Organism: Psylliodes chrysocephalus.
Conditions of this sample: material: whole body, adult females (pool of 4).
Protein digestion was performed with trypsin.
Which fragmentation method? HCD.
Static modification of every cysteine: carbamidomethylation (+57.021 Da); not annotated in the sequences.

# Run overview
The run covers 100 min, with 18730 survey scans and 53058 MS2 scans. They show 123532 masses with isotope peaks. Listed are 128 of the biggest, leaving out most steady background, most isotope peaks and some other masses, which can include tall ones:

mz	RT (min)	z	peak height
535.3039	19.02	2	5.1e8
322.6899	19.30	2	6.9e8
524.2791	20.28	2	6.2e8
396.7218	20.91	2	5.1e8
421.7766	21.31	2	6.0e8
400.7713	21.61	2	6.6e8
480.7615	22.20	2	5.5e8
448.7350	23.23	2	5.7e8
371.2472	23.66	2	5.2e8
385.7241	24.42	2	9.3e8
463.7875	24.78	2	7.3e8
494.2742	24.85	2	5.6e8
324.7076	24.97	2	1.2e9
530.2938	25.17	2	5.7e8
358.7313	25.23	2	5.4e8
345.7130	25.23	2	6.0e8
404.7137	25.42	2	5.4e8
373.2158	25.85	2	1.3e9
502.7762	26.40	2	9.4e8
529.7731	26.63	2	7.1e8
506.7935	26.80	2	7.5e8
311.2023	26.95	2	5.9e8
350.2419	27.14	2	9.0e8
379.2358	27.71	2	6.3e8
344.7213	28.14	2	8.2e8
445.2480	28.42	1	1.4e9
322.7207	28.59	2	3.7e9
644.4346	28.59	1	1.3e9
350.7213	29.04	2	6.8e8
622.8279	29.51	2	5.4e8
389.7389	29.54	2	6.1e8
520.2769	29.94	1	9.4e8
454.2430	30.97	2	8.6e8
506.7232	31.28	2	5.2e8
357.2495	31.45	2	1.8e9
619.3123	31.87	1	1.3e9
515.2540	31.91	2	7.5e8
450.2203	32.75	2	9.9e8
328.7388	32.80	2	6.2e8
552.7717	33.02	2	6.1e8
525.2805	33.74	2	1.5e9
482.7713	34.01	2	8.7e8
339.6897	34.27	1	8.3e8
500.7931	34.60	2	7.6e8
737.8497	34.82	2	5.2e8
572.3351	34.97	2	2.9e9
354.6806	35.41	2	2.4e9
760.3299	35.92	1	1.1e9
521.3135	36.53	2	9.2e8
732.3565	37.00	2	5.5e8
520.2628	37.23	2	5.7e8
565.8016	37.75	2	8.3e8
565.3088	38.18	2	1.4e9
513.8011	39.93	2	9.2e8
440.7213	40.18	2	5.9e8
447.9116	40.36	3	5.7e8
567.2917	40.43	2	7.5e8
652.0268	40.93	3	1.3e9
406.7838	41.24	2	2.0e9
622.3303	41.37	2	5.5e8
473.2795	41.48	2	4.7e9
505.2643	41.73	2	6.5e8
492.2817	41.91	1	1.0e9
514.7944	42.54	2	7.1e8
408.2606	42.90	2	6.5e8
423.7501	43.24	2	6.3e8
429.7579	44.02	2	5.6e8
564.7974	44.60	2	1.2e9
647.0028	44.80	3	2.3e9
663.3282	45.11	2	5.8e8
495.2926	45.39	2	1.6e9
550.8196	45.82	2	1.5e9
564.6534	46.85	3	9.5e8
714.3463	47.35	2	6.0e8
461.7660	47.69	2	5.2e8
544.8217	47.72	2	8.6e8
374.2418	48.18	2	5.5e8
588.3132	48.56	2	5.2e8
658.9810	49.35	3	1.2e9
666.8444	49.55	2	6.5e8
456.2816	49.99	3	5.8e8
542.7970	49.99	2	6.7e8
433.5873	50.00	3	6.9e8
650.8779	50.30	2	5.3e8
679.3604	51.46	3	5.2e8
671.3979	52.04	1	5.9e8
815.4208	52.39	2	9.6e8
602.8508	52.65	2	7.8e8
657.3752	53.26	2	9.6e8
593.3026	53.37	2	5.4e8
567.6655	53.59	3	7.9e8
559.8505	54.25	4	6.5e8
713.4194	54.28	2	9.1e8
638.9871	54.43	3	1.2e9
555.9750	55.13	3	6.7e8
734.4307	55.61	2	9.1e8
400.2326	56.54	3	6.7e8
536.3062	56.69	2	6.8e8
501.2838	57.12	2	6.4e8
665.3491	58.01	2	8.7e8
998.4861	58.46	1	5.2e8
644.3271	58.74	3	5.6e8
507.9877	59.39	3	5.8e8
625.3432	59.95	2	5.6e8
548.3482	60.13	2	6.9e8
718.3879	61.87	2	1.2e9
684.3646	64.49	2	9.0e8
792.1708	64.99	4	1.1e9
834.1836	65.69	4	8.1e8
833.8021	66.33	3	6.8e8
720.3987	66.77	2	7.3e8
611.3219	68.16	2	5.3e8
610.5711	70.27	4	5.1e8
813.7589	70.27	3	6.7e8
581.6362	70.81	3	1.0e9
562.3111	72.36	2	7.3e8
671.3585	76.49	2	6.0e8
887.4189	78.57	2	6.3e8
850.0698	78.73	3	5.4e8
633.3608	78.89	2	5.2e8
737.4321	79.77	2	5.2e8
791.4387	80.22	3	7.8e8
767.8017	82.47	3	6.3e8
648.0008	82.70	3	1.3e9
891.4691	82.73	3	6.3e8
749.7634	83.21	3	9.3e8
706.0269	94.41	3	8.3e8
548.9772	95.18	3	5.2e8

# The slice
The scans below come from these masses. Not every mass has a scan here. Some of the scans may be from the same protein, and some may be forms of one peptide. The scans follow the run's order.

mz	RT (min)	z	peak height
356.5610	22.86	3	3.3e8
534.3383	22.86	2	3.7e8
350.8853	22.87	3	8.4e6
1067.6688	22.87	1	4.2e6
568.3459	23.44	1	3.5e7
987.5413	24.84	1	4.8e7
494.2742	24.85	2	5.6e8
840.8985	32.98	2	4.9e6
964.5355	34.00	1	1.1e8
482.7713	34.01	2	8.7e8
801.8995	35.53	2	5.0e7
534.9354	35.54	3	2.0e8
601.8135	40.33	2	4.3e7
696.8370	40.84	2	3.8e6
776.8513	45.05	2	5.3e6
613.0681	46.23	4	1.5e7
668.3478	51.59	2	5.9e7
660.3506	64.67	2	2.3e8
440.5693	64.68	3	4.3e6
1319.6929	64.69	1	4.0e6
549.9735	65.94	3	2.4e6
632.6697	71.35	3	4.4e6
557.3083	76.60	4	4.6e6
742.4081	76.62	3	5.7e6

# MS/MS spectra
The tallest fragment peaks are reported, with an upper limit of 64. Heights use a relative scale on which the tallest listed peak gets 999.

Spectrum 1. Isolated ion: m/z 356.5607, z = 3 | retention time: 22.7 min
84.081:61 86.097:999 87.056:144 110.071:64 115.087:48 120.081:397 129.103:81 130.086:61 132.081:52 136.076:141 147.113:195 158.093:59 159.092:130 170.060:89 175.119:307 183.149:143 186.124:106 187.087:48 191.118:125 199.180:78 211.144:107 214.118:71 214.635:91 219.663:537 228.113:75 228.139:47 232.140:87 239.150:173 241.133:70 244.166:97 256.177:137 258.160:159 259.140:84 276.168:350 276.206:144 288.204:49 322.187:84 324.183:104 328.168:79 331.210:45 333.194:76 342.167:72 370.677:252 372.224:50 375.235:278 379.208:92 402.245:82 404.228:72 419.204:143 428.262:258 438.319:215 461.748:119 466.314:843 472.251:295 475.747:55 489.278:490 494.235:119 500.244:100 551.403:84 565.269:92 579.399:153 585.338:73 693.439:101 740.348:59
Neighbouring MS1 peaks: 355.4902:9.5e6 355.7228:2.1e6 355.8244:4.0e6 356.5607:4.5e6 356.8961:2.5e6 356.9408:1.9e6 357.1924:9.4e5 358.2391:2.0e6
Peptide: VRPLLNVTR [99%]
From: Myosin heavy chain, muscle (PSYICH_LOCUS1747, A0A9P0CBR1)
What each peak is:
  86.10 immonium L/I
  466.31 b4
  489.28 y4
  120.08 b2-NH3++
  276.17 y2
  175.12 y1
  472.25 y4-NH3
  375.24 y3
  438.32 a4
  239.15 b2-NH3
  579.40 b5
  87.06 immonium N
  183.15 internal PL-CO
  256.18 b2
  211.14 internal PL
  186.12 internal NV-CO
  693.44 b6
  259.14 y2-NH3
  551.40 a5
  585.34 y5-NH3
  214.12 internal NV
  158.09 y1-NH3

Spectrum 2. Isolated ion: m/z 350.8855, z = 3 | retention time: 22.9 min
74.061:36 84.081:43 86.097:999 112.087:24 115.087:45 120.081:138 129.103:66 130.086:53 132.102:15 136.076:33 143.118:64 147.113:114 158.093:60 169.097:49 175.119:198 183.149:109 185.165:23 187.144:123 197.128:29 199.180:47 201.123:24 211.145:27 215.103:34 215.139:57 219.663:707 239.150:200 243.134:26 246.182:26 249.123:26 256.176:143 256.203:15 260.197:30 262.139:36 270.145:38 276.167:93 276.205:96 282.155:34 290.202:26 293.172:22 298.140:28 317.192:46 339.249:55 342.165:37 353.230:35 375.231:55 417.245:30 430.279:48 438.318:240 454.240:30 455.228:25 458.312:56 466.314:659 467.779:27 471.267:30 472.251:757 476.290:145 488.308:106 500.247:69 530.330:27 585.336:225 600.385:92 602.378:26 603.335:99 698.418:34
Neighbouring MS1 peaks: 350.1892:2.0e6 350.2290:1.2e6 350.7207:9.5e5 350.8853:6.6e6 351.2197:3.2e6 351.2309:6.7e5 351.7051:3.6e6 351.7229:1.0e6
Compared with scan 1, the neutral mass is about 17.03 Da lighter. Shared peaks include scan 1's b2, b4, y1, y2 and y3. Shifted by that mass: scan 1's y4 to 472.25.
Peptide: VRPLLN[Ammonia-loss]VTR [90%]
From: Myosin heavy chain, muscle (PSYICH_LOCUS1747, A0A9P0CBR1)
What each peak is:
  86.10 immonium L/I
  472.25 y4
  466.31 b4
  438.32 a4
  585.34 y5
  239.15 b2-NH3
  175.12 y1
  476.29 y8++
  256.18 b2
  120.08 b2-NH3++
  183.15 internal PL-CO
  276.17 y2
  158.09 y1-NH3
  375.23 y3
  74.06 immonium T
  353.23 b3
  698.42 y6
  454.24 y4-H2O
  298.14 internal N[Ammonia-loss]VT
  211.15 internal PL
  467.78 y8-NH3++
  290.20 b5++
  455.23 y4-NH3
  201.12 internal VT
  112.09 immonium R-NH3
  293.17 y5++

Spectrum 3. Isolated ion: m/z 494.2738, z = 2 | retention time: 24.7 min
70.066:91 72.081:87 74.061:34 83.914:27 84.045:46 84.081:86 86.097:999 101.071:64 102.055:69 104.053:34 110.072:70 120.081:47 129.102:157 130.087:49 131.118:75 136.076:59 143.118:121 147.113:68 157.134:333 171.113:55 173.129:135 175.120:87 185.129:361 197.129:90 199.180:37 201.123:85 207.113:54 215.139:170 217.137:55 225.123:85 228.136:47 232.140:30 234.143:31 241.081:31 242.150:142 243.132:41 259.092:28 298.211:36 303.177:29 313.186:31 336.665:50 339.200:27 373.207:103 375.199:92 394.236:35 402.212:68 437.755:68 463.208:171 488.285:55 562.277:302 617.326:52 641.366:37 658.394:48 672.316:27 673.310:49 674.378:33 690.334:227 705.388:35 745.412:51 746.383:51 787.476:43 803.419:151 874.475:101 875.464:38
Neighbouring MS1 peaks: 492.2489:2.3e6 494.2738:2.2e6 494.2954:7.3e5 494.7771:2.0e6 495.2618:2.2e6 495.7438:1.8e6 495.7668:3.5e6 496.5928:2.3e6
Peptide: LALQVCQR [99%]
From: Myosin heavy chain, muscle (PSYICH_LOCUS1747, A0A9P0CBR1)
What each peak is:
  86.10 immonium L/I
  185.13 b2
  157.13 a2
  562.28 y4
  690.33 y5
  463.21 y3
  803.42 y6
  242.15 internal LQ
  72.08 immonium V
  175.12 y1
  402.21 y6++
  101.07 immonium Q
  673.31 y5-NH3
  228.14 internal QV
  84.05 immonium Q-NH3
  298.21 b3
  313.19 internal ALQ
  303.18 y2

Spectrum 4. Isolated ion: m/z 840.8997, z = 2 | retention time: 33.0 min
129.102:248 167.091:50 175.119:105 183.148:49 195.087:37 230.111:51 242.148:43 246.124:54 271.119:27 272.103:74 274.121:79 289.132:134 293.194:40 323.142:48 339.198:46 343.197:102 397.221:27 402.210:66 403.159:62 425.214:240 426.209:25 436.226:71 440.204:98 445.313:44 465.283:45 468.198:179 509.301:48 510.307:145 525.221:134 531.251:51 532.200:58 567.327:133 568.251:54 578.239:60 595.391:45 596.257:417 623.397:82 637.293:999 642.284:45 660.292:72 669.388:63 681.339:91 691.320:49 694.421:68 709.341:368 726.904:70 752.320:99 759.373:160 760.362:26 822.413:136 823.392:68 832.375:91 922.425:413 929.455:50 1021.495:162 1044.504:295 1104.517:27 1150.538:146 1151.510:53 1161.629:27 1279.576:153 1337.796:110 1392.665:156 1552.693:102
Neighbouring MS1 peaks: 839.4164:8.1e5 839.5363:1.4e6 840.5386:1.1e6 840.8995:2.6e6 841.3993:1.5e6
Peptide: KCLEEVGLDPDSYR [99%]
From: Myosin heavy chain, muscle (PSYICH_LOCUS1747, A0A9P0CBR1)
What each peak is:
  637.29 y5
  922.43 y8
  1044.50 b9
  425.21 y3
  1021.50 y9
  759.37 b6
  1392.67 y12
  1279.58 y11
  1150.54 y10
  289.13 b2
  175.12 y1
  1552.69 y13
  752.32 y6
  274.12 internal CL
  272.10 b2-NH3
  642.28 b5-H2O
  271.12 b2-H2O

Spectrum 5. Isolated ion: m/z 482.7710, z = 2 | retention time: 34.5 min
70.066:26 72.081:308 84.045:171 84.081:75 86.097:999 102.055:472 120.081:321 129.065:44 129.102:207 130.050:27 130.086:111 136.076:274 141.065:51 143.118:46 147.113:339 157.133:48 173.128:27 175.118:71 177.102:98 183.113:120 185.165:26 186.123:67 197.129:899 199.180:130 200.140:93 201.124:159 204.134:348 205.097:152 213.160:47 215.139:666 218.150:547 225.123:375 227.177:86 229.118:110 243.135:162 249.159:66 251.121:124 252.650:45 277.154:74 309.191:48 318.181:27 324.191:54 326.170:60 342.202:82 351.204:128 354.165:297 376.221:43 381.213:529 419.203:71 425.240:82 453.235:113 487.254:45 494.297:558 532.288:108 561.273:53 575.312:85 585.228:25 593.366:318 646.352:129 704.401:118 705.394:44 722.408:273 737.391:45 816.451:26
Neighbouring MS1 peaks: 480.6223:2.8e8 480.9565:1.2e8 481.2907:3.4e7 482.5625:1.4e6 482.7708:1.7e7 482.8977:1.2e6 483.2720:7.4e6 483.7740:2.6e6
Peptide: ELEVLYAK [99%]
From: Myosin heavy chain, muscle (PSYICH_LOCUS1747, A0A9P0CBR1)
What each peak is:
  86.10 immonium L/I
  215.14 a2
  494.30 y4
  218.15 y2
  381.21 y3
  102.06 a1
  225.12 b2-H2O
  147.11 y1
  593.37 y5
  72.08 immonium V
  354.17 b3-H2O
  136.08 immonium Y
  722.41 y6
  129.10 y1-H2O
  84.05 immonium E-H2O
  243.14 b2
  201.12 y2-NH3
  704.40 y6-H2O
  453.24 b4-H2O
  130.09 y1-NH3
  229.12 internal EV
  200.14 y2-H2O
  342.20 internal LEV
  84.08 immonium K-NH3
  277.15 internal LY
  249.16 internal LY-CO
  324.19 internal LEV-H2O
  213.16 internal VL
  376.22 internal VLY
  185.17 internal VL-CO

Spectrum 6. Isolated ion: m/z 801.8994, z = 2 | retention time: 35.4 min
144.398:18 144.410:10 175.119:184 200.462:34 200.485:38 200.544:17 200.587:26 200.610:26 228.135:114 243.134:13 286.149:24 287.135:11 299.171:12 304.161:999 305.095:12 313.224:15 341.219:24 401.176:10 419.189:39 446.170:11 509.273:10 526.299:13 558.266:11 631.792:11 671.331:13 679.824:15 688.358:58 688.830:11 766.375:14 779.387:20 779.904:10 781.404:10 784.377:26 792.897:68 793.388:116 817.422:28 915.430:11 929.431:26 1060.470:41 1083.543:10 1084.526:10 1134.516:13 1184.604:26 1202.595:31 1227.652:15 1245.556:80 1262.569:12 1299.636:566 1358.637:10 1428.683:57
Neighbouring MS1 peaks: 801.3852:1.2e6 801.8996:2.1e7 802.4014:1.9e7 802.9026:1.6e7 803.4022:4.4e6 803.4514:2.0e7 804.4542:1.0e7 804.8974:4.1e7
Peptide: AGVLGQMEELRDER [99%]
From: Myosin heavy chain, muscle (PSYICH_LOCUS1747, A0A9P0CBR1)
What each peak is:
  304.16 y2
  1299.64 b12
  175.12 y1
  793.39 p-NH3++
  228.14 b3
  1245.56 y10-NH3
  792.90 p-H2O++
  1428.68 b13
  1060.47 y8-NH3
  419.19 y3
  817.42 y6
  929.43 y7-NH3
  1184.60 b11
  286.15 y2-H2O
  341.22 b4
  313.22 a4
  679.82 y11-NH3++
  766.38 y13++
  243.13 internal EL
  526.30 b6
  1262.57 y10
  299.17 internal LGQ
  446.17 internal GQME
  631.79 y10++
  287.14 y2-NH3
  915.43 b9
  558.27 y4-NH3
  1358.64 y11-NH3
  401.18 y3-H2O
  509.27 b6-NH3

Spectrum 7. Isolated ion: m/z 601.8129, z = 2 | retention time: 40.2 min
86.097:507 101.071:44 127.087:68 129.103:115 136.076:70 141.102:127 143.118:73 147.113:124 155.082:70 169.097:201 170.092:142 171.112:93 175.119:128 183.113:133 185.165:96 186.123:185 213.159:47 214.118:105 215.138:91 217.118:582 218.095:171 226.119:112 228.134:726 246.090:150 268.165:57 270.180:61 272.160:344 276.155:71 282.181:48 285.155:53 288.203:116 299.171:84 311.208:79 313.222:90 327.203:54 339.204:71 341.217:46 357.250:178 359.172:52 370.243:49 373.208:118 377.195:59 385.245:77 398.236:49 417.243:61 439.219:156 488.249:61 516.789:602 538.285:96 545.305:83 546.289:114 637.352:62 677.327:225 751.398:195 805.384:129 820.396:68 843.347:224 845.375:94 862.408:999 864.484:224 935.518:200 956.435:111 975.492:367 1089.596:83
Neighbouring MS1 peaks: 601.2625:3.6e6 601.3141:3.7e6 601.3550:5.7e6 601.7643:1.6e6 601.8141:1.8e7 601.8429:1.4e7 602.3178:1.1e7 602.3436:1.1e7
Compared with scan 6, the neutral mass is about 400.17 Da lighter. The peaks in common include scan 6's b3, b4 and y1. Moved by the same mass: that scan's y6 to 417.24 (y3 here), y10 to 862.41 (y7 here).
Peptide: AGVLGQMEELR [99%]
From: Myosin heavy chain, muscle (PSYICH_LOCUS1747, A0A9P0CBR1)
What each peak is:
  862.41 y7
  228.13 b3
  86.10 immonium L/I
  975.49 y8
  677.33 y5
  805.38 y6
  175.12 y1
  288.20 y2
  546.29 y4
  845.38 y7-NH3
  313.22 a4
  299.17 internal LGQ
  488.25 y8++
  417.24 y3
  270.18 internal GVL
  327.20 internal GVLG
  370.24 a5
  398.24 b5
  341.22 b4
  101.07 a2

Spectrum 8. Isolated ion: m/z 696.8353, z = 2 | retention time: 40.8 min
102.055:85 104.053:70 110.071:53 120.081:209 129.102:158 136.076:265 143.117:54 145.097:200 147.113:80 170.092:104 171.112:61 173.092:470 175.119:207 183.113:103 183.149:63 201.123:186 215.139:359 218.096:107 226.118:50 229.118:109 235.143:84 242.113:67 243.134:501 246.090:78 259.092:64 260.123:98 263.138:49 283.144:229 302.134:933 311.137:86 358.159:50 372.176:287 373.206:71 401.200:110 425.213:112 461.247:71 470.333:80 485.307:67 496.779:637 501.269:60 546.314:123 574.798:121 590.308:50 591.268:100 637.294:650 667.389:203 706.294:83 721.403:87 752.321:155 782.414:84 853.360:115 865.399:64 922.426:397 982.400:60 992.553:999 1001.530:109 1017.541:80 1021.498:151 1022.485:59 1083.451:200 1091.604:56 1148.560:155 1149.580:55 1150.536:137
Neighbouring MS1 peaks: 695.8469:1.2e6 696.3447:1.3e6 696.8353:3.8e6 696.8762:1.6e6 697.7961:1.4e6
Relative to scan 4, this peptide measures about 288.13 Da lighter. The peaks in common include that scan's y1, y3, y5, y6, y8, y9 and y10.
Peptide: LEEVGLDPDSYR [99%]
From: Myosin heavy chain, muscle (PSYICH_LOCUS1747, A0A9P0CBR1)
What each peak is:
  637.29 y5
  243.13 b2
  922.43 y8
  215.14 a2
  372.18 b3
  136.08 immonium Y
  175.12 y1
  752.32 y6
  1021.50 y9
  1150.54 y10
  425.21 y3
  102.06 immonium E
  865.40 y7
  358.16 internal EEV

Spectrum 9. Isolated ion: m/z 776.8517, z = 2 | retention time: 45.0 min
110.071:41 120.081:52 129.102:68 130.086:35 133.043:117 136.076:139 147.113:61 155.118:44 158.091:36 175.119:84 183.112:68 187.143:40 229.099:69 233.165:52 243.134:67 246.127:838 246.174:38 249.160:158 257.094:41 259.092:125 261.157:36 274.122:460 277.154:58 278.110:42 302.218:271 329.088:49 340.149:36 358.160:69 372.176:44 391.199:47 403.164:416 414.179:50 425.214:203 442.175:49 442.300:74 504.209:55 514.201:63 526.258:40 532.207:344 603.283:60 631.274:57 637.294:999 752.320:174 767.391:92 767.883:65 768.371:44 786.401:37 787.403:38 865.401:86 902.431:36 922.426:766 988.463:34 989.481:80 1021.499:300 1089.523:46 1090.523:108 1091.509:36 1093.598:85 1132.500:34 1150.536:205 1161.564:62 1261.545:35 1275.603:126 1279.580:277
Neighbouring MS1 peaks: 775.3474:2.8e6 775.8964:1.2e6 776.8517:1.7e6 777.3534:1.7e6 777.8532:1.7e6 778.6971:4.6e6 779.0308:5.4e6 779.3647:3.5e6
Against scan 4, the neutral mass is about 128.10 Da lighter. Recurring here: scan 4's y1, y3, y5, y6, y8, y9, y10 and y11. Moved by the same mass: scan 4's b6 to 631.27 (b5 here).
Peptide: CLEEVGLDPDSYR [99%]
From: Myosin heavy chain, muscle (PSYICH_LOCUS1747, A0A9P0CBR1)
What each peak is:
  637.29 y5
  246.13 a2
  922.43 y8
  274.12 b2
  403.16 b3
  532.21 b4
  1021.50 y9
  1279.58 y11
  1150.54 y10
  425.21 y3
  752.32 y6
  136.08 immonium Y
  259.09 internal EE
  133.04 a1
  865.40 y7
  175.12 y1
  358.16 internal EEV
  243.13 internal LE
  514.20 b4-H2O
  603.28 a5
  631.27 b5
  504.21 a4
  372.18 internal LEE
  340.15 internal EEV-H2O
  158.09 y1-NH3

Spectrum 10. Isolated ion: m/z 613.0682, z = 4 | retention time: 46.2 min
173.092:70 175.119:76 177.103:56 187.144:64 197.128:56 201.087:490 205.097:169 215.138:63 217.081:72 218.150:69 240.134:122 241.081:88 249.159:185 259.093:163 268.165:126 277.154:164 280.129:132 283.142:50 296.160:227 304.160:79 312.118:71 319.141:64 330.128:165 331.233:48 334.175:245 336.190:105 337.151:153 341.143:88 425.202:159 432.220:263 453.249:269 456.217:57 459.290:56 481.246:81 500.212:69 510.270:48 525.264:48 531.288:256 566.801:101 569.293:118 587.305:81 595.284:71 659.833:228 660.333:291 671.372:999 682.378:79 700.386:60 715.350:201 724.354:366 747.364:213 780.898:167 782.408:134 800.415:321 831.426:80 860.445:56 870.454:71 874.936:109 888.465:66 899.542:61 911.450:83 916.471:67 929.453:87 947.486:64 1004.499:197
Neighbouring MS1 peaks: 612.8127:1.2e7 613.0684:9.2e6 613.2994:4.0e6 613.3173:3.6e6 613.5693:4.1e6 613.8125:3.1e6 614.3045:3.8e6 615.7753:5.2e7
Peptide: EKTDLLSTLEGEKGSLSEVQER via the M+1 peak [99%]
From: Myosin heavy chain, muscle (PSYICH_LOCUS1747, A0A9P0CBR1)
What each peak is:
  724.35 y13++
  660.33 y5
  432.22 y3
  531.29 y4
  659.83 y12++
  747.36 y6
  715.35 y13-H2O++
  1004.50 y9
  780.90 y14++
  240.13 b2-H2O
  569.29 b5-H2O
  874.94 y16++
  566.80 y10++
  587.31 b5
  831.43 y15++
  304.16 y2
  682.38 b6-H2O
  175.12 y1
  870.45 b8-H2O
  888.47 b8
  947.49 y8
  700.39 b6
  860.45 y7

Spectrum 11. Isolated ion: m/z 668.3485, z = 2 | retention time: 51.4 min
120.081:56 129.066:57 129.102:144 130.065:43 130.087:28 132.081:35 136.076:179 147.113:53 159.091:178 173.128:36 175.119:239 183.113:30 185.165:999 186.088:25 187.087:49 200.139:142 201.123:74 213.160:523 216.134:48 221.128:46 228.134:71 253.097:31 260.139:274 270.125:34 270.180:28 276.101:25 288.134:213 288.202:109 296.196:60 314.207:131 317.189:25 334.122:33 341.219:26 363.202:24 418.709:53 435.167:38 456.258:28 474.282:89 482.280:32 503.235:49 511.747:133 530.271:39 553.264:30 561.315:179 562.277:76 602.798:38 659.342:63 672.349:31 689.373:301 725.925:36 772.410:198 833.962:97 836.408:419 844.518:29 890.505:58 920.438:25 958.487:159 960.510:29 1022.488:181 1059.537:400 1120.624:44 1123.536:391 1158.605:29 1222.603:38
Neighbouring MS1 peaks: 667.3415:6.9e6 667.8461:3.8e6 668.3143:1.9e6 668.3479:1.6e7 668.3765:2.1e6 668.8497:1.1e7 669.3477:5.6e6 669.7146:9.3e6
Peptide: IVTWM[Oxidation]QSWIR [99%]
From: Myosin heavy chain, muscle (PSYICH_LOCUS1747, A0A9P0CBR1)
What each peak is:
  185.17 a2
  213.16 b2
  836.41 y6
  1059.54 y8-CH4SO
  1123.54 y8
  689.37 y5
  260.14 internal TW-CO
  175.12 y1
  288.13 internal TW
  772.41 y6-CH4SO
  1022.49 y7
  561.32 y4
  159.09 immonium W
  958.49 y7-CH4SO
  511.75 y7++
  314.21 b3
  288.20 y2
  474.28 y3
  562.28 y8++
  201.12 internal VT
  659.34 p-H2O++
  296.20 b3-H2O
  418.71 y6++
  503.24 y7-NH3++
  530.27 y8-CH4SO++
  1222.60 y9
  602.80 y9-H2O++
  435.17 internal TWM[Oxidation]
  173.13 internal VT-CO
  270.13 internal TW-H2O
  334.12 internal WM[Oxidation]
  482.28 b4-H2O
  672.35 y5-NH3
  183.11 internal VT-H2O
  553.26 y8-H2O++
  1158.61 y9-CH4SO
  276.10 internal M[Oxidation]Q

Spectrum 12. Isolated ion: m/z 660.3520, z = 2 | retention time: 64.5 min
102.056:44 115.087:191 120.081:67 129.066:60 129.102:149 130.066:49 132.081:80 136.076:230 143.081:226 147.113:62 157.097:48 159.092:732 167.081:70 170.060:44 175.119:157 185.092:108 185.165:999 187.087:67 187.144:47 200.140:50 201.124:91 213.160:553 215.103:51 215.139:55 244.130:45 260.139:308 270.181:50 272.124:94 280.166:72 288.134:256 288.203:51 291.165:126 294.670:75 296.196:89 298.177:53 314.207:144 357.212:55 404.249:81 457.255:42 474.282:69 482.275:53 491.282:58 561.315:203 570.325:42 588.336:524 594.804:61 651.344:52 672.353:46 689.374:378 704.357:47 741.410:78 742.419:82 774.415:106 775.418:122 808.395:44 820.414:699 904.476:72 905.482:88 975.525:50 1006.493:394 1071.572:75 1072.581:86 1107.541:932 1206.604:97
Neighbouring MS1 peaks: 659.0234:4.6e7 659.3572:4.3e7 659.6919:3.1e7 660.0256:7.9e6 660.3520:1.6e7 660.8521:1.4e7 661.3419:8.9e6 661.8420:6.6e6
Against scan 11, the neutral mass is about 15.99 Da lighter. Shared peaks include that scan's b2, b3, y1, y2, y3, y4 and y5. Moved by the same mass: scan 11's y6 to 820.41, y7 to 1006.49, y8 to 1107.54, y9 to 1206.60.
Peptide: IVTWMQSWIR [99%]
From: Myosin heavy chain, muscle (PSYICH_LOCUS1747, A0A9P0CBR1)
What each peak is:
  185.17 a2
  1107.54 y8
  159.09 immonium W
  820.41 y6
  213.16 b2
  1006.49 y7
  689.37 y5
  260.14 internal TW-CO
  288.13 internal TW
  561.32 y4
  175.12 y1
  314.21 b3
  1206.60 y9
  201.12 internal VT
  296.20 b3-H2O
  474.28 y3
  594.80 y9-H2O++
  482.28 b4-H2O
  651.34 p-H2O++
  288.20 y2
  672.35 y5-NH3
  457.26 y3-NH3
Likely also present: AAELDKLYPSLWPSIGSK [z=3] - b2 143.08, y1 147.11, b3 272.12, y3 291.17, y4 404.25, y5 491.28, y6 588.34, b7 741.41, y7 774.42, b8 904.48

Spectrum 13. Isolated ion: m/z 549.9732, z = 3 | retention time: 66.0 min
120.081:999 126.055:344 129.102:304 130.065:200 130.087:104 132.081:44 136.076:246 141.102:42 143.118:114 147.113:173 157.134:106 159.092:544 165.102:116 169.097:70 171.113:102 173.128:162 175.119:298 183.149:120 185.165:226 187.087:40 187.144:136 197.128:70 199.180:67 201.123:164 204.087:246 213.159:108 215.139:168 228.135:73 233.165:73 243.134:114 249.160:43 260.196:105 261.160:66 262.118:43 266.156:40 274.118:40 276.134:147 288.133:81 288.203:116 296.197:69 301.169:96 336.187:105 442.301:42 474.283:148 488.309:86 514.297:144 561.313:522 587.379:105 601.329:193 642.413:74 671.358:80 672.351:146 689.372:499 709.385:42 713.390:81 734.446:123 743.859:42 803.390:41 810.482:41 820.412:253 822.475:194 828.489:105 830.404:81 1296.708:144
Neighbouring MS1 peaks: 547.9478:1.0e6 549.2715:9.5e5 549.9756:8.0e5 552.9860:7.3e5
Against scan 12, this peptide measures about 328.21 Da heavier. Recurring here: that scan's y1, y2, y3, y4, y5 and y6. Moved by the same mass: that scan's b3 to 642.41 (b6 here).
Peptide: LSKIVTWMQSWIR [99%]
From: Myosin heavy chain, muscle (PSYICH_LOCUS1747, A0A9P0CBR1)
What each peak is:
  159.09 immonium W
  561.31 y4
  689.37 y5
  175.12 y1
  820.41 y6
  201.12 b2
  173.13 a2
  474.28 y3
  672.35 y5-NH3
  288.20 y2
  828.49 b7
  336.19 y5-H2O++
  671.36 y5-H2O
  642.41 b6
  442.30 b4
  810.48 b7-H2O
  803.39 y6-NH3

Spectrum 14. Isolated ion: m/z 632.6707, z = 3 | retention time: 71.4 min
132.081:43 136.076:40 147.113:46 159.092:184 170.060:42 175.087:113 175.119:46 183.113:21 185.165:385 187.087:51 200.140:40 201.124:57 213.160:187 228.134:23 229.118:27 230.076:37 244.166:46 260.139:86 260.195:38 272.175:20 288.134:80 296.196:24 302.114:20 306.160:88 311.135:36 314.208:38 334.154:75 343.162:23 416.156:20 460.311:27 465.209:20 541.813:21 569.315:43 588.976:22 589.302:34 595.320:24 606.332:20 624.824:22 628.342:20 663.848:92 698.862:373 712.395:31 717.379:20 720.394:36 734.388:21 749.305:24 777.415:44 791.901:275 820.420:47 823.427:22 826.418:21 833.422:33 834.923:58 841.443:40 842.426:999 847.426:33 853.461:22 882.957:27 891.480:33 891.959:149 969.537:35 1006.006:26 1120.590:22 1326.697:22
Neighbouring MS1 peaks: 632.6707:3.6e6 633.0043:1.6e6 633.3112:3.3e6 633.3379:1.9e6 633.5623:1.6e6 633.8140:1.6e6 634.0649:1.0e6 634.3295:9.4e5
Relative to scan 12, this peptide measures about 576.30 Da heavier. Shared peaks include that scan's b2, b3 and y1.
Peptide: IVTWMQSWIRGYLSR [98%]
From: Myosin heavy chain, muscle (PSYICH_LOCUS1747, A0A9P0CBR1)
What each peak is:
  842.43 y13++
  185.17 a2
  698.86 y11++
  791.90 y12++
  213.16 b2
  159.09 immonium W
  891.96 y14++
  260.14 internal TW-CO
  288.13 internal TW
  201.12 internal VT
  175.12 y1
  569.32 y9++
  136.08 immonium Y
  314.21 b3
  833.42 y13-H2O++
  882.96 y14-H2O++
  595.32 y5
  296.20 b3-H2O
  624.82 y10-NH3++
  1120.59 y9-NH3
  183.11 internal VT-H2O
  734.39 y6-NH3
Likely also present: FWWDNLDNIDEIKEHDSILK [z=4] - y1 147.11, y2 260.20, b2 334.15, y4 460.31, y6 712.40, b5 749.31, y7 841.44, y8 969.54, y11 1326.70

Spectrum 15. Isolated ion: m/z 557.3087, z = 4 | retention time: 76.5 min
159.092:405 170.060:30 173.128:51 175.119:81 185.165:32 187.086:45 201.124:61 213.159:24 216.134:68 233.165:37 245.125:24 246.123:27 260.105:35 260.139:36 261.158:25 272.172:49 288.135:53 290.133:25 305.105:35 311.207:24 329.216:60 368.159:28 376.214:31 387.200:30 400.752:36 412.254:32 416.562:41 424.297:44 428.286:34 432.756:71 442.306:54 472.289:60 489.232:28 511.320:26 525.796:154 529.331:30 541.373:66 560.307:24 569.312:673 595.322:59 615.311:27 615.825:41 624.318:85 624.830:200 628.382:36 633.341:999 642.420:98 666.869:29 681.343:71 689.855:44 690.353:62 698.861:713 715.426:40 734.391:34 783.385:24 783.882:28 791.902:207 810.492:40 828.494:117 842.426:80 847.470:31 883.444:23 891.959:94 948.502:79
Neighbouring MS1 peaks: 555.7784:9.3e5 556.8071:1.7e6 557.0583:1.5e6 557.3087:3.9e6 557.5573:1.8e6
Peptide: LSKIVTWMQSWIRGYLSR via the M+2 peak [99%]
From: Myosin heavy chain, muscle (PSYICH_LOCUS1747, A0A9P0CBR1)
What each peak is:
  633.34 y10++
  698.86 y11++
  569.31 y9++
  159.09 immonium W
  791.90 y12++
  624.83 y10-NH3++
  525.80 y8++
  828.49 b7
  642.42 b6
  891.96 y14++
  175.12 y1
  842.43 y13++
  948.50 y15++
  432.76 y7++
  216.13 internal SK
  541.37 b5
  690.35 y11-NH3++
  201.12 b2
  329.22 b3
  595.32 y5
  442.31 b4
  288.14 internal TW
  173.13 a2
  689.86 y11-H2O++
  810.49 b7-H2O
  260.14 internal TW-CO
  260.11 internal MQ
  428.29 internal SKIV
  734.39 y6-NH3
  185.17 internal IV-CO
  376.21 y6++
  387.20 internal VTW
  783.88 y12-NH3++ M+1
  783.39 y12-NH3++
  245.13 y2-NH3
  560.31 y9-H2O++
  311.21 b3-H2O
  213.16 internal IV
  883.44 y14-NH3++

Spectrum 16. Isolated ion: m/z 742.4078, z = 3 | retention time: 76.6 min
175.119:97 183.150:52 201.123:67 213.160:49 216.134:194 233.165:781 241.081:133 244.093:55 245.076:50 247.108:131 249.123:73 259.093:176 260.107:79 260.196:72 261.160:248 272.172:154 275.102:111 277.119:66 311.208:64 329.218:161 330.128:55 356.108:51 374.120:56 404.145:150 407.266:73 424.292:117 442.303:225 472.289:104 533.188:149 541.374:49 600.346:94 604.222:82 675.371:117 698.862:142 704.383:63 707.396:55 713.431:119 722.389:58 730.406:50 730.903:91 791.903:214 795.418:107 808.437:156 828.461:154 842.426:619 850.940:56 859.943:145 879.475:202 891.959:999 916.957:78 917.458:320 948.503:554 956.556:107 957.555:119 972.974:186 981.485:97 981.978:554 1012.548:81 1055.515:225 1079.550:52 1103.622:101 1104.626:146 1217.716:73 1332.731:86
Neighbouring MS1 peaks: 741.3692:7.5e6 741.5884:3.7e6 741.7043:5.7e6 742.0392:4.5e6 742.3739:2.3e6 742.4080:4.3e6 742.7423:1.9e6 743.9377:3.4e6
Peptide: LSKIVTWMQSWIRGYLSR via the M+1 peak [90%]
From: Myosin heavy chain, muscle (PSYICH_LOCUS1747, A0A9P0CBR1)
What each peak is:
  891.96 y14++
  842.43 y13++
  948.50 y15++
  442.30 b4
  791.90 y12++
  329.22 b3
  698.86 y11++
  675.37 y16+++
  424.29 b4-H2O
  175.12 y1
  1012.55 y16++
  201.12 b2
  311.21 b3-H2O
  704.38 y17+++
  541.37 b5

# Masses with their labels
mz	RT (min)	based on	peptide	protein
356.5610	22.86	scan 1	VRPLLNVTR	Myosin heavy chain, muscle (A0A9P0CBR1)
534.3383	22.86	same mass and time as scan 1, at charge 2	VRPLLNVTR	Myosin heavy chain, muscle (A0A9P0CBR1)
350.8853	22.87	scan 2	VRPLLN[Ammonia-loss]VTR	Myosin heavy chain, muscle (A0A9P0CBR1)
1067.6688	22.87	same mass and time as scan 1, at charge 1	VRPLLNVTR	Myosin heavy chain, muscle (A0A9P0CBR1)
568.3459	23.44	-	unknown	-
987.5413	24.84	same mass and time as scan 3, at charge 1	LALQVCQR	Myosin heavy chain, muscle (A0A9P0CBR1)
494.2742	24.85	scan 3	LALQVCQR	Myosin heavy chain, muscle (A0A9P0CBR1)
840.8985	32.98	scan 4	KCLEEVGLDPDSYR	Myosin heavy chain, muscle (A0A9P0CBR1)
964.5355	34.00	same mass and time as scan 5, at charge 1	ELEVLYAK	Myosin heavy chain, muscle (A0A9P0CBR1)
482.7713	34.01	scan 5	ELEVLYAK	Myosin heavy chain, muscle (A0A9P0CBR1)
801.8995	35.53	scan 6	AGVLGQMEELRDER	Myosin heavy chain, muscle (A0A9P0CBR1)
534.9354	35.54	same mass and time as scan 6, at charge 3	AGVLGQMEELRDER	Myosin heavy chain, muscle (A0A9P0CBR1)
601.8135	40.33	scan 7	AGVLGQMEELR	Myosin heavy chain, muscle (A0A9P0CBR1)
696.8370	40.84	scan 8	LEEVGLDPDSYR	Myosin heavy chain, muscle (A0A9P0CBR1)
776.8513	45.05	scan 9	CLEEVGLDPDSYR	Myosin heavy chain, muscle (A0A9P0CBR1)
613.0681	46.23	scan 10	EKTDLLSTLEGEKGSLSEVQER via the M+1 peak	Myosin heavy chain, muscle (A0A9P0CBR1)
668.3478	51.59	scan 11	IVTWM[Oxidation]QSWIR	Myosin heavy chain, muscle (A0A9P0CBR1)
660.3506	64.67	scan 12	IVTWMQSWIR	Myosin heavy chain, muscle (A0A9P0CBR1)
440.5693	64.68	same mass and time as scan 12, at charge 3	IVTWMQSWIR	Myosin heavy chain, muscle (A0A9P0CBR1)
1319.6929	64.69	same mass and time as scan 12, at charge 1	IVTWMQSWIR	Myosin heavy chain, muscle (A0A9P0CBR1)
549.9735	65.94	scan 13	LSKIVTWMQSWIR	Myosin heavy chain, muscle (A0A9P0CBR1)
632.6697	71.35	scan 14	IVTWMQSWIRGYLSR	Myosin heavy chain, muscle (A0A9P0CBR1)
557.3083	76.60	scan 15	LSKIVTWMQSWIRGYLSR via the M+2 peak	Myosin heavy chain, muscle (A0A9P0CBR1)
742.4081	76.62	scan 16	LSKIVTWMQSWIRGYLSR via the M+1 peak	Myosin heavy chain, muscle (A0A9P0CBR1)

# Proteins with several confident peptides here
- Scans 1, 2, 3, 4, 5, 6, 7, 8, 9, 10, 11, 12, 13, 14, 15 and 16: 13 peptides of Myosin heavy chain, muscle (PSYICH_LOCUS1747, A0A9P0CBR1). These scans cover residues 741-754, 764-795, 806-813, 833-841, 869-876 and 880-901 of its 1962 residues.